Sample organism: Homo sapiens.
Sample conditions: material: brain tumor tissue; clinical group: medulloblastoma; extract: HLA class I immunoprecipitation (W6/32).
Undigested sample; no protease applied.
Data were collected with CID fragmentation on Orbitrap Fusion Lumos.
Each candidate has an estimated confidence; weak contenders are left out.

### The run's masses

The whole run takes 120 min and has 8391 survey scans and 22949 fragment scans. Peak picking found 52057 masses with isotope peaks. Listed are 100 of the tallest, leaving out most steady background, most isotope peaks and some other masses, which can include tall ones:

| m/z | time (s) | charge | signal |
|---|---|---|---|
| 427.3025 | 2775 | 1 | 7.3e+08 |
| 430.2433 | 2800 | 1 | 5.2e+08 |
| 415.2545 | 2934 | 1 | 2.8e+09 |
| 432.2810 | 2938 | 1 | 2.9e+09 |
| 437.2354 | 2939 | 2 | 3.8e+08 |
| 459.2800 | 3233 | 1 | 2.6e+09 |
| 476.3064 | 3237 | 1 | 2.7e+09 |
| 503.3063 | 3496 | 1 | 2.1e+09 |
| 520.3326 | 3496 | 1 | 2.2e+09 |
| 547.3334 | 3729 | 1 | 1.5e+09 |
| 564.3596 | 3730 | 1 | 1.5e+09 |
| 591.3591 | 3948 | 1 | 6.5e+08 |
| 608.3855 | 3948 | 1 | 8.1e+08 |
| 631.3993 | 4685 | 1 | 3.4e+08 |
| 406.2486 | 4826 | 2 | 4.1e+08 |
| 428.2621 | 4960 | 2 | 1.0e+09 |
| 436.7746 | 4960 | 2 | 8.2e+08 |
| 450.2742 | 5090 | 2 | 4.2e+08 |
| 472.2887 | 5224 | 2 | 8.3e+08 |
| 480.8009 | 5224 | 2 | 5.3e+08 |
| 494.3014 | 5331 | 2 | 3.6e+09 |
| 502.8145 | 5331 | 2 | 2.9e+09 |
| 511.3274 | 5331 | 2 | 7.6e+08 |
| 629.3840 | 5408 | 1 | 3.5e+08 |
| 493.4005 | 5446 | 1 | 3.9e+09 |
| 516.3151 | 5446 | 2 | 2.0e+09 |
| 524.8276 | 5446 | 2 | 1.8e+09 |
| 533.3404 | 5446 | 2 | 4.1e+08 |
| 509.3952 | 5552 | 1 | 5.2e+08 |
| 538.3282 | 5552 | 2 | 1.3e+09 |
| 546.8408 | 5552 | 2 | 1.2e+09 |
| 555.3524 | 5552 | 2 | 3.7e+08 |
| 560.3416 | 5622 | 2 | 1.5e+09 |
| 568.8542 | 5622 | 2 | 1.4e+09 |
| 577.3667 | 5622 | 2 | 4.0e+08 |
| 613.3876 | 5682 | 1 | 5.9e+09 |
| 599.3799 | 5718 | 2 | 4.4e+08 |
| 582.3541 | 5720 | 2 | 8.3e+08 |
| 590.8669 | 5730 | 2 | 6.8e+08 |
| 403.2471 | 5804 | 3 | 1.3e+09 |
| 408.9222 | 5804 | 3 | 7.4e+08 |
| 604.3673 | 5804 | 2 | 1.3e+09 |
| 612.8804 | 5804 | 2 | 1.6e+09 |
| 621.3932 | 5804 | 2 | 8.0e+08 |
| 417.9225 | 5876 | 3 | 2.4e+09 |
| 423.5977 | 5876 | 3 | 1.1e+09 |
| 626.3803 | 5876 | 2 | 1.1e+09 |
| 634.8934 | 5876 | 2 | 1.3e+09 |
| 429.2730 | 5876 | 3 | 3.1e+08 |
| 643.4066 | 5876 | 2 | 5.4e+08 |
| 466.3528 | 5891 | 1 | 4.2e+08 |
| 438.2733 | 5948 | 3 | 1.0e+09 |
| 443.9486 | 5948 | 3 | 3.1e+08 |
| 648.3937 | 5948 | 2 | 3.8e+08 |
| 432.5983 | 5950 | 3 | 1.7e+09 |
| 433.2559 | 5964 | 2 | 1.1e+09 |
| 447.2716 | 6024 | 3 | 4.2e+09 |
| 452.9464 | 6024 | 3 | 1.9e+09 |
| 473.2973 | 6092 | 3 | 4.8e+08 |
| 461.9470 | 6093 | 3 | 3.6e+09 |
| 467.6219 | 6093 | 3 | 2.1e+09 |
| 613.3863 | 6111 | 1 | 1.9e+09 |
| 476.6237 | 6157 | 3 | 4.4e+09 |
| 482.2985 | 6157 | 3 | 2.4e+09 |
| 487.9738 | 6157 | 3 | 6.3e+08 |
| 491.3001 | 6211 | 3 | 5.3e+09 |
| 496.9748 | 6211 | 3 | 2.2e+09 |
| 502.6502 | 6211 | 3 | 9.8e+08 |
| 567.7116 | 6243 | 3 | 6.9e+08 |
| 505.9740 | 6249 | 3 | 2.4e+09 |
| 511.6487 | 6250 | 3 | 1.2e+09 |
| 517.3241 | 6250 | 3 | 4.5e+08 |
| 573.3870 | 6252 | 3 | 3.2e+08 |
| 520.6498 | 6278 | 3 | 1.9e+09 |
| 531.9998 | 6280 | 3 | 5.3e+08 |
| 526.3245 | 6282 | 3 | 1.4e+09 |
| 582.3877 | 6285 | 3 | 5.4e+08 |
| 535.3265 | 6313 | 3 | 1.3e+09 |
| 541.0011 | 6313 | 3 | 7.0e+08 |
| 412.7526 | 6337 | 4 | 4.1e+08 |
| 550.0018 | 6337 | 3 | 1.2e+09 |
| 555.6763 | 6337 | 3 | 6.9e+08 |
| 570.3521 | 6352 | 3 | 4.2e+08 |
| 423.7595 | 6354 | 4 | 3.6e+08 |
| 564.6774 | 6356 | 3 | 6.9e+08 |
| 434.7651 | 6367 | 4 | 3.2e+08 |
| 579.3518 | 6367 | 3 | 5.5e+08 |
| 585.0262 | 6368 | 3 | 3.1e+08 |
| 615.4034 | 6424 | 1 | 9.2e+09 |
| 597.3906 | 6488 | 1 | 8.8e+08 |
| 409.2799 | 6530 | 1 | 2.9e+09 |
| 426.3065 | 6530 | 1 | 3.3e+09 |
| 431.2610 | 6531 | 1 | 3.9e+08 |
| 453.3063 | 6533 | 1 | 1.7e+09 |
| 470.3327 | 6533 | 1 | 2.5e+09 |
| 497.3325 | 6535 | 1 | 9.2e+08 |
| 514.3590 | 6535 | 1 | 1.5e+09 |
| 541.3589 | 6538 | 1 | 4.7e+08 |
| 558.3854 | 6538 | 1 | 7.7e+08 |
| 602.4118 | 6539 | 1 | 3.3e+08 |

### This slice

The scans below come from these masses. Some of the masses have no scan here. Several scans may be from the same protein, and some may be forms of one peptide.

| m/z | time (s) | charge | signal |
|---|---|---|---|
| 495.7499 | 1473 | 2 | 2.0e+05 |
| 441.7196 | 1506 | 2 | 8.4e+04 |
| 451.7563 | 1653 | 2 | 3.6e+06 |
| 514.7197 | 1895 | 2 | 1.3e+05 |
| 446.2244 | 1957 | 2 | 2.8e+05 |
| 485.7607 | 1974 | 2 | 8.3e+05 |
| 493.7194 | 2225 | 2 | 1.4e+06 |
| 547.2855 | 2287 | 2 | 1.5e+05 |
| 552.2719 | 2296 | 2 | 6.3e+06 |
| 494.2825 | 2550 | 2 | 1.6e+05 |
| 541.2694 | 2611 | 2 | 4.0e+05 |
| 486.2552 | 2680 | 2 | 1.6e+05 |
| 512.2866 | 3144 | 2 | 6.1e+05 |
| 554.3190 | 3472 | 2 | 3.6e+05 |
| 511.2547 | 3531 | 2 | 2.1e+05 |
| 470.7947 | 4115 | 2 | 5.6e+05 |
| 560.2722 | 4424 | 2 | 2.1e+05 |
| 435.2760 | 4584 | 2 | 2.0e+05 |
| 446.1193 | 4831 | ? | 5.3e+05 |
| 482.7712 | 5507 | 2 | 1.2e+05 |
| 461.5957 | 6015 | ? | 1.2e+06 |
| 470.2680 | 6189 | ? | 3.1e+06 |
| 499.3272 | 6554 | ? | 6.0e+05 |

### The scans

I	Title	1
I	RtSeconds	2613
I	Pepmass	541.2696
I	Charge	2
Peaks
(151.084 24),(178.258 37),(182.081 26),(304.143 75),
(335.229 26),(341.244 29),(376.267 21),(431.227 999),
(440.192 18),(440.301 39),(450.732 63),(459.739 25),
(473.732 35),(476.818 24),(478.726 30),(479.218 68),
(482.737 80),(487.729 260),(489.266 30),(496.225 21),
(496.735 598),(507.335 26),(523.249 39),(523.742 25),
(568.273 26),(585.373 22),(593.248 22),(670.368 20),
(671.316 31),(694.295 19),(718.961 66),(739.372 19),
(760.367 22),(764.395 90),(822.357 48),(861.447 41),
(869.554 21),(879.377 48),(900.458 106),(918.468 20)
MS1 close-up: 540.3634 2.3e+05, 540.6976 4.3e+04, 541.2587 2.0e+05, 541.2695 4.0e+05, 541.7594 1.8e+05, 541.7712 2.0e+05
Candidate sequences:
* YGPPVRTEY - 99%
Peak annotations:
m/z 182.081: y1
m/z 431.227: y7(2+)
m/z 450.732: b8(2+)
m/z 459.739: y8(2+)
m/z 568.273: y4
m/z 670.368: b6
m/z 764.395: y6
m/z 861.447: y7
m/z 900.458: b8
m/z 918.468: y8

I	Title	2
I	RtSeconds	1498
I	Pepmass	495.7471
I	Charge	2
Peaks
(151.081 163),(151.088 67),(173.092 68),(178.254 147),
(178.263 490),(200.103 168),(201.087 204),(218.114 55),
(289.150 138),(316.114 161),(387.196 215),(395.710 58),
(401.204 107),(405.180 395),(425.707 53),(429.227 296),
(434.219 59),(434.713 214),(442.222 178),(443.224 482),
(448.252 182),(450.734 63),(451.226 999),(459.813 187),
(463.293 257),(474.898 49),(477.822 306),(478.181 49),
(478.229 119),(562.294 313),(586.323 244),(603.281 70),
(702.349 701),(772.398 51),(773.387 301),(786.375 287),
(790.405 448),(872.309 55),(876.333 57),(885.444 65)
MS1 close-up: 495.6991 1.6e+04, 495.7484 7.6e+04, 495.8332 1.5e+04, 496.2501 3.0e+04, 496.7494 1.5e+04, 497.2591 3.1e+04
Candidate sequences:
* AEDLNSRVS - 99%
Peak annotations:
m/z 173.092: a2
m/z 201.087: b2
m/z 316.114: b3
m/z 387.196: y7-NH3(2+)
m/z 395.710: y7(2+)
m/z 434.219: b8-H2O(2+)
m/z 434.713: b8-NH3(2+)
m/z 443.224: b8(2+)
m/z 448.252: y4
m/z 451.226: y8-H2O(2+)
m/z 562.294: y5
m/z 772.398: y7-H2O
m/z 773.387: y7-NH3
m/z 786.375: b7
m/z 790.405: y7
m/z 885.444: b8
Probable co-eluting peptide: KEM(ox)PTVAQA/2 at m/z 495.75, with y2 218.114, y3 289.150, b3 405.180, y6 586.323, b5 603.281, b6 702.349

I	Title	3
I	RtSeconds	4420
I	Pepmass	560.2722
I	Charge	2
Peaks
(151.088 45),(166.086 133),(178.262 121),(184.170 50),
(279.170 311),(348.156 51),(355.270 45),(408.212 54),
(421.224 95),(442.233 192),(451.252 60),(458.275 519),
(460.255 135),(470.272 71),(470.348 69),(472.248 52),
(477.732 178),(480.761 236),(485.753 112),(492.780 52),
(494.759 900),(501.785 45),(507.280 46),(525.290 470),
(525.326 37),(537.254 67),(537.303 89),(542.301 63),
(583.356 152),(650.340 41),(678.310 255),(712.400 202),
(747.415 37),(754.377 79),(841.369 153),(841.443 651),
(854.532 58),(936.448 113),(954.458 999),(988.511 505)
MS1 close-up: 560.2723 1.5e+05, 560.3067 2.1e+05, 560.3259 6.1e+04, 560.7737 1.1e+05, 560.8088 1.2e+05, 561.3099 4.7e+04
Candidate sequences:
* TTYPNTYIF - 99%
Peak annotations:
m/z 166.086: y1
m/z 279.170: y2
m/z 348.156: b3-H2O
m/z 442.233: y3
m/z 678.310: b6
m/z 754.377: y6
m/z 841.369: b7
m/z 936.448: b8-H2O
m/z 954.458: b8
Probable co-eluting peptide: RLAELEEFI/2 at m/z 560.31, with y3 408.212, b4 470.272, y4 537.254, b5 583.356, y5 650.340, b6 712.400, b7 841.443, b8 988.511

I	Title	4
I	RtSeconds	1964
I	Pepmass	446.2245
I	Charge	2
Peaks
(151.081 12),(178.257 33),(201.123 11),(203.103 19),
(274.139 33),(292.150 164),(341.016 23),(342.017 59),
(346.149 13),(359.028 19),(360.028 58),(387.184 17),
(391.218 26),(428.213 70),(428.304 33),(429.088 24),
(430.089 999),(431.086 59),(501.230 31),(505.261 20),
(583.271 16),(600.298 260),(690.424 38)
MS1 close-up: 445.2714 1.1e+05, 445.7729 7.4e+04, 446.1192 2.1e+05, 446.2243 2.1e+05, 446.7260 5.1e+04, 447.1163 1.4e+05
Candidate sequences:
* GEVTNVTTA - 90%
Peak annotations:
m/z 274.139: y3-H2O
m/z 292.150: y3
m/z 387.184: b4
m/z 391.218: y4
m/z 501.230: b5
m/z 505.261: y5
m/z 583.271: b6-NH3
m/z 600.298: b6

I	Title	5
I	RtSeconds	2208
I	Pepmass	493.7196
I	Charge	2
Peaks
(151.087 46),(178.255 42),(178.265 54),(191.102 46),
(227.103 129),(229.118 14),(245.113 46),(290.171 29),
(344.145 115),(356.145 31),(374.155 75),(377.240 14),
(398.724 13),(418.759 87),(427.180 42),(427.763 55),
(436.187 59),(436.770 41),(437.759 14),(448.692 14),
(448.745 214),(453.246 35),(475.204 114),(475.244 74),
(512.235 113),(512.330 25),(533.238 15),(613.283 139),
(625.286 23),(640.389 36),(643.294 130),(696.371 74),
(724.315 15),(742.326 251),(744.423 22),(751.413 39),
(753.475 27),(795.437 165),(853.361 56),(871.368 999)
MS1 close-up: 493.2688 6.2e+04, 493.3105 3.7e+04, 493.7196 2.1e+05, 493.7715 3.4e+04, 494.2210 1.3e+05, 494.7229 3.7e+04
Candidate sequences:
* VEDPATEEP - 99%
Peak annotations:
m/z 227.103: y2-H2O
m/z 229.118: b2
m/z 245.113: y2
m/z 344.145: b3
m/z 356.145: y3-H2O
m/z 374.155: y3
m/z 475.204: y4
m/z 512.235: b5
m/z 613.283: b6
m/z 625.286: y6-H2O
m/z 643.294: y6
m/z 724.315: b7-H2O
m/z 742.326: b7
m/z 853.361: b8-H2O
m/z 871.368: b8

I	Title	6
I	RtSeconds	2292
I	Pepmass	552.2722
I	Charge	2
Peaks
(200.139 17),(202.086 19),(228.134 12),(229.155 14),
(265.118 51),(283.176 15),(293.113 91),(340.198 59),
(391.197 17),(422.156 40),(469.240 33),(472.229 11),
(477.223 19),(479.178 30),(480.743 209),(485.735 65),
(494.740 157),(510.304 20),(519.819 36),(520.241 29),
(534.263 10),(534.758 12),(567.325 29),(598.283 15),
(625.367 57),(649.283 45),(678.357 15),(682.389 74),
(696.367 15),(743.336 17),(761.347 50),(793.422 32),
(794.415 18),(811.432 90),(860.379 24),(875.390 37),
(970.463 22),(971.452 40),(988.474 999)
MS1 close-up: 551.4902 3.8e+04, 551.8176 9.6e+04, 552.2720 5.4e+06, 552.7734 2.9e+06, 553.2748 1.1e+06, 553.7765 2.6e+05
Candidate sequences:
* YEEGPGKNLP - 99%
Peak annotations:
m/z 200.139: internal-NL-CO
m/z 228.134: internal-NL
m/z 229.155: y2
m/z 265.118: a2
m/z 283.176: internal-PGK
m/z 293.113: b2
m/z 340.198: internal-GPGK
m/z 422.156: b3
m/z 479.178: b4
m/z 485.735: b9-H2O(2+)
m/z 494.740: b9(2+)
m/z 510.304: internal-PGKNL
m/z 625.367: y6
m/z 682.389: y7
m/z 743.336: b7-H2O
m/z 761.347: b7
m/z 793.422: y8-H2O
m/z 811.432: y8
m/z 875.390: b8
m/z 970.463: b9-H2O
m/z 971.452: b9-NH3
m/z 988.474: b9

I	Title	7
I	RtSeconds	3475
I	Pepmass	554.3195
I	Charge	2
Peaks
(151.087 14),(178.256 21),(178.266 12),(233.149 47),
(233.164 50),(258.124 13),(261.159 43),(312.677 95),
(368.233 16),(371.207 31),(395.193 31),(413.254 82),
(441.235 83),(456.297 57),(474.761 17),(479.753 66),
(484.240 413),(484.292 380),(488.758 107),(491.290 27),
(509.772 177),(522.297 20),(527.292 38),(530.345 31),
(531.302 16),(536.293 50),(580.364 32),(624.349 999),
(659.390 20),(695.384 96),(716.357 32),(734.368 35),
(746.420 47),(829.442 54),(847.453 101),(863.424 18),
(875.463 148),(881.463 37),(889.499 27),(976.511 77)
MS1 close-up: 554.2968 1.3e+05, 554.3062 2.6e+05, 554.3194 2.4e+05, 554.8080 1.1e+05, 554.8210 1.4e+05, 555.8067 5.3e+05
Candidate sequences:
* LLWAPPPSRA - 90%
Peak annotations:
m/z 258.124: internal-WA
m/z 312.677: y6(2+)
m/z 371.207: internal-LWA
m/z 413.254: b3
m/z 441.235: y8(2+)
m/z 456.297: a4
m/z 484.292: b4
m/z 527.292: y5
m/z 624.349: y6
m/z 695.384: y7
m/z 881.463: y8

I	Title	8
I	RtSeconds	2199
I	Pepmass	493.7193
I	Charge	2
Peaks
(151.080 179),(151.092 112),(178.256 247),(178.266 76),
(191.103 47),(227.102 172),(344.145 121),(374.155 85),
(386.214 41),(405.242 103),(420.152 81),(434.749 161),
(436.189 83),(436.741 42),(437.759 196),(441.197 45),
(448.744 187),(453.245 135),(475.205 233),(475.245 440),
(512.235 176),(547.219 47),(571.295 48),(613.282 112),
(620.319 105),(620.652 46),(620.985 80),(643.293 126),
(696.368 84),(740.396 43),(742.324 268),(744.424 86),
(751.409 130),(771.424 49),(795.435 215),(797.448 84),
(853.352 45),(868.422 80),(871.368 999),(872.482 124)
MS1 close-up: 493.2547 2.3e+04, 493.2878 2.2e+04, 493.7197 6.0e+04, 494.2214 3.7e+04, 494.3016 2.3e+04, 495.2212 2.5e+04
Same precursor as scan 5 and at about the same time. Recurring here: scan 5's b3, b5, b6, b7, b8, y3, y4 and y6.
Candidate sequences:
* VEDPATEEP - 99%
Peak annotations:
m/z 227.102: y2-H2O
m/z 344.145: b3
m/z 374.155: y3
m/z 441.197: b4
m/z 475.205: y4
m/z 512.235: b5
m/z 613.282: b6
m/z 643.293: y6
m/z 742.324: b7
m/z 853.352: b8-H2O
m/z 871.368: b8

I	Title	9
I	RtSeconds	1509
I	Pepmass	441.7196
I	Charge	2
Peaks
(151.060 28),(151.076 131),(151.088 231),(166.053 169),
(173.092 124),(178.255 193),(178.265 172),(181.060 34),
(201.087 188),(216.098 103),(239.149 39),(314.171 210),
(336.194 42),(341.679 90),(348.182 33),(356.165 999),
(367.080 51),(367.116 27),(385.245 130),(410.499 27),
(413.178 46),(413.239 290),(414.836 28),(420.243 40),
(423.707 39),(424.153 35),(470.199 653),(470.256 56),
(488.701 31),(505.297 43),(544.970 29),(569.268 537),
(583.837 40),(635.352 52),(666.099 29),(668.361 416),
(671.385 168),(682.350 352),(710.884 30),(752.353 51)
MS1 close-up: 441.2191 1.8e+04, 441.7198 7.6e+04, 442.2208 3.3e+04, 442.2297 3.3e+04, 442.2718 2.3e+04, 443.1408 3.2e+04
Candidate sequences:
* AEIVGGHEA - 99%
Peak annotations:
m/z 173.092: a2
m/z 201.087: b2
m/z 314.171: b3
m/z 341.679: y7(2+)
m/z 385.245: a4
m/z 413.178: y4
m/z 413.239: b4
m/z 470.199: y5
m/z 470.256: b5
m/z 569.268: y6
m/z 682.350: y7

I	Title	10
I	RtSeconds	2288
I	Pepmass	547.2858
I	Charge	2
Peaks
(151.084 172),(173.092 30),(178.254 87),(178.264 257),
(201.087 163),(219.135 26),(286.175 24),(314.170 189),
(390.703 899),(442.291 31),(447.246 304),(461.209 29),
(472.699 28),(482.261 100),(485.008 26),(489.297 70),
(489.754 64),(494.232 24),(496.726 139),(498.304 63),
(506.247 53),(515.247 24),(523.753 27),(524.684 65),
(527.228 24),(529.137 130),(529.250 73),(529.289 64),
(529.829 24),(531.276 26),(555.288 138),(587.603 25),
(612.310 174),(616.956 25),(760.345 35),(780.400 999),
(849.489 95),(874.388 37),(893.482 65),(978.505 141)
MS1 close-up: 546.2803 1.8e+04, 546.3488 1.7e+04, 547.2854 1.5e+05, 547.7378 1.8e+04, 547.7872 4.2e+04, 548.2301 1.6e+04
Candidate sequences:
* AEIPAGPGREP - 95%
Peak annotations:
m/z 173.092: a2
m/z 201.087: b2
m/z 286.175: a3
m/z 314.170: b3
m/z 390.703: y8(2+)
m/z 447.246: y9(2+)
m/z 482.261: b5
m/z 489.754: b10(2+)
m/z 555.288: y5
m/z 612.310: y6
m/z 780.400: y8
m/z 893.482: y9
m/z 978.505: b10

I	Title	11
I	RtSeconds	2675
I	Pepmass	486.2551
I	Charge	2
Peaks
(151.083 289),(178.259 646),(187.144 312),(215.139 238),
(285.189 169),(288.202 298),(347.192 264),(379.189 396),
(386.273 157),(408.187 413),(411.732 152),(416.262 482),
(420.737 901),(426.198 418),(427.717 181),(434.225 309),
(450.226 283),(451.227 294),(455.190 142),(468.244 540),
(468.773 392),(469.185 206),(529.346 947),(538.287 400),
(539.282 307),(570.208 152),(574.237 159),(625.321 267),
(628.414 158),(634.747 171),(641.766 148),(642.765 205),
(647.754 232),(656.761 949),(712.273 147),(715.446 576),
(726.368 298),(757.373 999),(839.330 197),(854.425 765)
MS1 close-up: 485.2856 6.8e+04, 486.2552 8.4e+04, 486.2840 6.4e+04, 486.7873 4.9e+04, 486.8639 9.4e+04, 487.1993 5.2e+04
Candidate sequences:
* TLPPESTQV - 99%
Peak annotations:
m/z 187.144: a2
m/z 215.139: b2
m/z 347.192: y3
m/z 434.225: y4
m/z 538.287: b5
m/z 625.321: b6
m/z 726.368: b7
m/z 757.373: y7
m/z 854.425: b8

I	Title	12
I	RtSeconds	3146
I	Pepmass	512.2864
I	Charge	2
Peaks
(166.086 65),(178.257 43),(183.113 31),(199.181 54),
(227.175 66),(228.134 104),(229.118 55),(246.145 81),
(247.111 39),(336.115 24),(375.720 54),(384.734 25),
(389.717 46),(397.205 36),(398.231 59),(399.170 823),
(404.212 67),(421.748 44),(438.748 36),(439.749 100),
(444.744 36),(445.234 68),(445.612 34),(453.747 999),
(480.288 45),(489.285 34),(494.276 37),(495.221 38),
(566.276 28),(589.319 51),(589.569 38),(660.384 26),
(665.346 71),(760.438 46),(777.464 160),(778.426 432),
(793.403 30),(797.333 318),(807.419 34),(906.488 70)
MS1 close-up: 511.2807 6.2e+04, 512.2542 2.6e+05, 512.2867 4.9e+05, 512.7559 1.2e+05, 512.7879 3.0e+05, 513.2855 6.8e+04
Candidate sequences:
* VM(ox)YRVIQV - 99%
Peak annotations:
m/z 183.113: b2-CH4SO
m/z 228.134: y2-H2O
m/z 229.118: y2-NH3
m/z 246.145: y2
m/z 247.111: b2
m/z 389.717: b6(2+)
m/z 444.744: b7-H2O(2+)
m/z 445.234: b7-NH3(2+)
m/z 453.747: b7(2+)
m/z 480.288: parent-CH4SO(2+)
m/z 566.276: b4
m/z 665.346: b5
m/z 760.438: y6-NH3
m/z 777.464: y6
m/z 778.426: b6
m/z 906.488: b7

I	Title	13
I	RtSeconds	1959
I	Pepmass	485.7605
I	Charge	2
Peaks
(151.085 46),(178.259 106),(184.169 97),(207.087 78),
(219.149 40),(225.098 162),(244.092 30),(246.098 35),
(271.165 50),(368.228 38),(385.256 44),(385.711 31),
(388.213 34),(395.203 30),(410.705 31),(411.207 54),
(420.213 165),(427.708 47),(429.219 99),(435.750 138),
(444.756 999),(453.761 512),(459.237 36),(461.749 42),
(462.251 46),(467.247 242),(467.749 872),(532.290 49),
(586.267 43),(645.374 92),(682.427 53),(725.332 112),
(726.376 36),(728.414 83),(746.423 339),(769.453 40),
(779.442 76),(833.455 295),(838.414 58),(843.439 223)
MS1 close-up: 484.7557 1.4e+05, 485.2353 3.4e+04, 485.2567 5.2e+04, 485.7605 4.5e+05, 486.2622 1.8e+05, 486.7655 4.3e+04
Candidate sequences:
* HSTIM(ox)PRL - 99%
Peak annotations:
m/z 207.087: b2-H2O
m/z 225.098: b2
m/z 368.228: y3-NH3
m/z 385.256: y3
m/z 411.207: b7-H2O(2+)
m/z 420.213: b7(2+)
m/z 453.761: parent-CH4SO(2+)
m/z 532.290: y4
m/z 586.267: b5
m/z 645.374: y5
m/z 682.427: y6-CH4SO
m/z 728.414: y6-H2O
m/z 746.423: y6
m/z 769.453: y7-CH4SO
m/z 833.455: y7

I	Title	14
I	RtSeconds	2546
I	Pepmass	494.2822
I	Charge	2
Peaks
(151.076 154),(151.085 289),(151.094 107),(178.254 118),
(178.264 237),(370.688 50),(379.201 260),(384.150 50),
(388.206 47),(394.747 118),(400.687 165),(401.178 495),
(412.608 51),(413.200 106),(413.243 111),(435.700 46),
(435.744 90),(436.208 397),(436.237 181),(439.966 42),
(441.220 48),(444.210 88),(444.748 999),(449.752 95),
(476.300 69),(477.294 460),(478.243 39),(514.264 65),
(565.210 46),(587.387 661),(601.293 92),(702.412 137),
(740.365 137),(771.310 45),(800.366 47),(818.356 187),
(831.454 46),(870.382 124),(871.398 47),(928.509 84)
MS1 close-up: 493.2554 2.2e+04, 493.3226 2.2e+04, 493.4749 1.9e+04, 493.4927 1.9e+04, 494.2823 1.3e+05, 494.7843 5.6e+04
Candidate sequences:
* REDLSRLV - 99%
Peak annotations:
m/z 370.688: b6-NH3(2+)
m/z 379.201: b6(2+)
m/z 384.150: b3-NH3
m/z 401.178: b3
m/z 435.744: b7(2+)
m/z 514.264: b4
m/z 587.387: y5
m/z 601.293: b5
m/z 702.412: y6
m/z 740.365: b6-NH3
m/z 831.454: y7

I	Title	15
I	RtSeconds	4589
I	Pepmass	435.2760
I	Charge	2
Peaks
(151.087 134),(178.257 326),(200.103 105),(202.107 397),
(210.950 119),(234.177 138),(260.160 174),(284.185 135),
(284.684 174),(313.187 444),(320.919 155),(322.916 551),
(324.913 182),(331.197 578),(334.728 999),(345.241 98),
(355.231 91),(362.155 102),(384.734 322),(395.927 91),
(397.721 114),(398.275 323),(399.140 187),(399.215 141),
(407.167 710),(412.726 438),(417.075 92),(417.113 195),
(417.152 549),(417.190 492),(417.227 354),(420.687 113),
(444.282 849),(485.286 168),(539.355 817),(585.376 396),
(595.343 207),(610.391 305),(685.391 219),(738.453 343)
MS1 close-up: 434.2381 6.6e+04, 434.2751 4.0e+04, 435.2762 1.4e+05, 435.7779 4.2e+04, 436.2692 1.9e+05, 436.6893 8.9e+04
Candidate sequences:
* AQLILAQI - 99%
Peak annotations:
m/z 200.103: b2
m/z 260.160: y2
m/z 313.187: b3
m/z 331.197: y3
m/z 355.231: internal-QLI
m/z 444.282: y4
m/z 539.355: b5
m/z 610.391: b6
m/z 738.453: b7

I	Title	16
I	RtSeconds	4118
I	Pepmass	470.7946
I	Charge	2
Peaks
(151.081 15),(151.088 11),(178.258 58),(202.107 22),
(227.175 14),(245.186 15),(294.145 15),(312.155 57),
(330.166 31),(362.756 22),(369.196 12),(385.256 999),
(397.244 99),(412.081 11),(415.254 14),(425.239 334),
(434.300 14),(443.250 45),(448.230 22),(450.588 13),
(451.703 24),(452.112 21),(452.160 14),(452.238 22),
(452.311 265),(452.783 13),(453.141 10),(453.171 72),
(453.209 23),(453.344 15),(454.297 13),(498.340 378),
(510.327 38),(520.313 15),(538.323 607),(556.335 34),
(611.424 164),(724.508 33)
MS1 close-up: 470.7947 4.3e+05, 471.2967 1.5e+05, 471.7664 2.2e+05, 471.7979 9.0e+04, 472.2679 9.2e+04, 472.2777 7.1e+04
Candidate sequences:
* ESILLPRI - 99%
Peak annotations:
m/z 227.175: internal-IL
m/z 312.155: b3-H2O
m/z 330.166: b3
m/z 362.756: y6(2+)
m/z 385.256: y3
m/z 415.254: a4
m/z 425.239: b4-H2O
m/z 443.250: b4
m/z 498.340: y4
m/z 538.323: b5-H2O
m/z 556.335: b5
m/z 611.424: y5
m/z 724.508: y6

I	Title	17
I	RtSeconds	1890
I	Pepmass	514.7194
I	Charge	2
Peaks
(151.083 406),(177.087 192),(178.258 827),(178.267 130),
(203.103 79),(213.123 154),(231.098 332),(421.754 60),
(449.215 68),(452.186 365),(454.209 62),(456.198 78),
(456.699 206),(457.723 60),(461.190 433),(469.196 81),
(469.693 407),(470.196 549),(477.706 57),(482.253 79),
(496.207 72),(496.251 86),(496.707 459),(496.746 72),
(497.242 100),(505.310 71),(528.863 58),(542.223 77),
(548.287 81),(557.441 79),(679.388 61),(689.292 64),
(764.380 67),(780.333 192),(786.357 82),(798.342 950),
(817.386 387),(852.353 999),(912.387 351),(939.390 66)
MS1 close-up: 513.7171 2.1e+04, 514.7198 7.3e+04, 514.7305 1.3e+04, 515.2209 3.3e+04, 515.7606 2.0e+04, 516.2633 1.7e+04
Candidate sequences:
* TESSHFYSA - 99%
Peak annotations:
m/z 177.087: y2
m/z 203.103: a2
m/z 231.098: b2
m/z 461.190: b8-H2O(2+)
m/z 470.196: b8(2+)
m/z 542.223: b5
m/z 689.292: b6
m/z 780.333: y7-H2O
m/z 798.342: y7
m/z 852.353: b7
m/z 939.390: b8

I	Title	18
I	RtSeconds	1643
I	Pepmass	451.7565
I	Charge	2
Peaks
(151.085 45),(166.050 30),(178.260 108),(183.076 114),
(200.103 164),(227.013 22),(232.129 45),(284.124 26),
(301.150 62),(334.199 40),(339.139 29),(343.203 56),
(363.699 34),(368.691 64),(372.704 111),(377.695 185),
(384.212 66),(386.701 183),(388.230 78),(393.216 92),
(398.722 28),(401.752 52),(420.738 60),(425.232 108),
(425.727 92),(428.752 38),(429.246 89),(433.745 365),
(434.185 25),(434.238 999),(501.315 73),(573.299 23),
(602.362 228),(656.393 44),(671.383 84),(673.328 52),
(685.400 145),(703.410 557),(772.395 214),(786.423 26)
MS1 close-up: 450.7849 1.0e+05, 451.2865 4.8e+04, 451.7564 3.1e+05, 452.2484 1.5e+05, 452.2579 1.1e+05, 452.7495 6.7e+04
Candidate sequences:
* AQTTLRNV - 99%
Peak annotations:
m/z 183.076: b2-NH3
m/z 200.103: b2
m/z 232.129: y2
m/z 284.124: b3-NH3
m/z 301.150: b3
m/z 343.203: y6-H2O(2+)
m/z 384.212: b7-H2O(2+)
m/z 388.230: y3
m/z 393.216: b7(2+)
m/z 501.315: y4
m/z 602.362: y5
m/z 671.383: b6
m/z 685.400: y6-H2O
m/z 703.410: y6

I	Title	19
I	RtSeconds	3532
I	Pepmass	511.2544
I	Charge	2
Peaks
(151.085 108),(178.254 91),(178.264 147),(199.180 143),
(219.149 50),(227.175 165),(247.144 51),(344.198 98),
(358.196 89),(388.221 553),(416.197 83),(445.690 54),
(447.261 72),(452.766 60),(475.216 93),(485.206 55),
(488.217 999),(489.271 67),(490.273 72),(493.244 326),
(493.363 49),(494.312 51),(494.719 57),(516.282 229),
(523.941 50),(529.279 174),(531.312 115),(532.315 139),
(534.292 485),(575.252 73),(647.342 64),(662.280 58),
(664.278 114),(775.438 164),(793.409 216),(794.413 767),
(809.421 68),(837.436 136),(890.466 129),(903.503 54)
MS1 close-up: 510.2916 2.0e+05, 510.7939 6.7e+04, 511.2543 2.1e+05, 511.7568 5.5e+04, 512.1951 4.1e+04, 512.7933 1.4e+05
Candidate sequences:
* VLFSSPPQM(ox) - 90%
Peak annotations:
m/z 447.261: b4
m/z 488.217: y4
m/z 516.282: b5-H2O
m/z 534.292: b5
m/z 575.252: y5
m/z 662.280: y6

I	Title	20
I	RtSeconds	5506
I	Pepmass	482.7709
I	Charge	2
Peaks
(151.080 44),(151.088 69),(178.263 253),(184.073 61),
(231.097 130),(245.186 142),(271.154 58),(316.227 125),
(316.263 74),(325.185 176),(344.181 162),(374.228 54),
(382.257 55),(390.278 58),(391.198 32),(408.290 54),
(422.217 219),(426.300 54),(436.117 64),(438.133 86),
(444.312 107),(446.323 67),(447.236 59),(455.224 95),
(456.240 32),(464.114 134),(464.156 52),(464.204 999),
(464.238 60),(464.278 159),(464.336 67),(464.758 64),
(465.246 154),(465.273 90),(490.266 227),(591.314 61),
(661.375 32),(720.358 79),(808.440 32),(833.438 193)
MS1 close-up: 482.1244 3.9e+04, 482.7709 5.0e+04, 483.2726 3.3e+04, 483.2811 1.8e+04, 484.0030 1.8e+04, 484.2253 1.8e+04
Candidate sequences:
* GVFSVTELI - 99%
Peak annotations:
m/z 245.186: y2
m/z 374.228: y3
m/z 391.198: b4
m/z 490.266: b5
m/z 591.314: b6
m/z 661.375: y6
m/z 720.358: b7
m/z 808.440: y7
m/z 833.438: b8

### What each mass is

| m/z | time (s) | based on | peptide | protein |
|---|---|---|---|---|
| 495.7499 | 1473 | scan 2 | AEDLNSRVS | TMED3 |
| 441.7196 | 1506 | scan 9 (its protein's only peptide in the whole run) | AEIVGGHEA | PRTN3 (rests on one peptide) |
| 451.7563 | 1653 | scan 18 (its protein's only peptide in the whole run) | AQTTLRNV | STOM (or a close relative) (rests on one peptide) |
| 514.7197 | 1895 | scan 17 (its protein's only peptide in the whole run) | TESSHFYSA | DUSP16 (rests on one peptide) |
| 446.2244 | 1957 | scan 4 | GEVTNVTTA | NRBP1 |
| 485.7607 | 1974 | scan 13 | HSTIM(ox)PRL | MCM4 |
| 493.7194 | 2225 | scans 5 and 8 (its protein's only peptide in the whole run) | VEDPATEEP | IL32 (rests on one peptide) |
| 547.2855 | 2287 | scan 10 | AEIPAGPGREP | NRBP1 |
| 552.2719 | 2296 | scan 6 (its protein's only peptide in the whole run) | YEEGPGKNLP | COX7C (rests on one peptide) |
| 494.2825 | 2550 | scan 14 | REDLSRLV | CIB1 |
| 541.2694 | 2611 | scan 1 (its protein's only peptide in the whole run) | YGPPVRTEY | SRSF6 (rests on one peptide) |
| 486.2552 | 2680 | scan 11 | TLPPESTQV | DHPS |
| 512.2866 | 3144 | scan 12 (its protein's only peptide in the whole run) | VM(ox)YRVIQV | USF1 (rests on one peptide) |
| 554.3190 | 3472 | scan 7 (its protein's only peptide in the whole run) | LLWAPPPSRA | COL5A1 (rests on one peptide) |
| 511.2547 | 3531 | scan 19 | VLFSSPPQM(ox) | MCM4 |
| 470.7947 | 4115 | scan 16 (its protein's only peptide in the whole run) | ESILLPRI | SPG11 (rests on one peptide) |
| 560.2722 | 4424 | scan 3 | TTYPNTYIF | TRPC4AP |
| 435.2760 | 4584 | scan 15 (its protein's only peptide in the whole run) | AQLILAQI | IPP (rests on one peptide) |
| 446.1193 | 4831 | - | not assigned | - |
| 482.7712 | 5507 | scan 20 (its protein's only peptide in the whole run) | GVFSVTELI | NFIC (rests on one peptide) |
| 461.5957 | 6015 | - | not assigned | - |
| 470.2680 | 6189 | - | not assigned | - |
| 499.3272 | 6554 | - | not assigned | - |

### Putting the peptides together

- Scans 4 and 10: 2 peptides of Nuclear receptor-binding protein (NRBP1, Q9UHY1). These scans cover residues 248-256 and 367-377 of its 535 residues.
- Scans 13 and 19: 2 peptides of DNA replication licensing factor MCM4 (MCM4, P33991). These scans cover residues 67-75 and 695-702 of its 863 residues.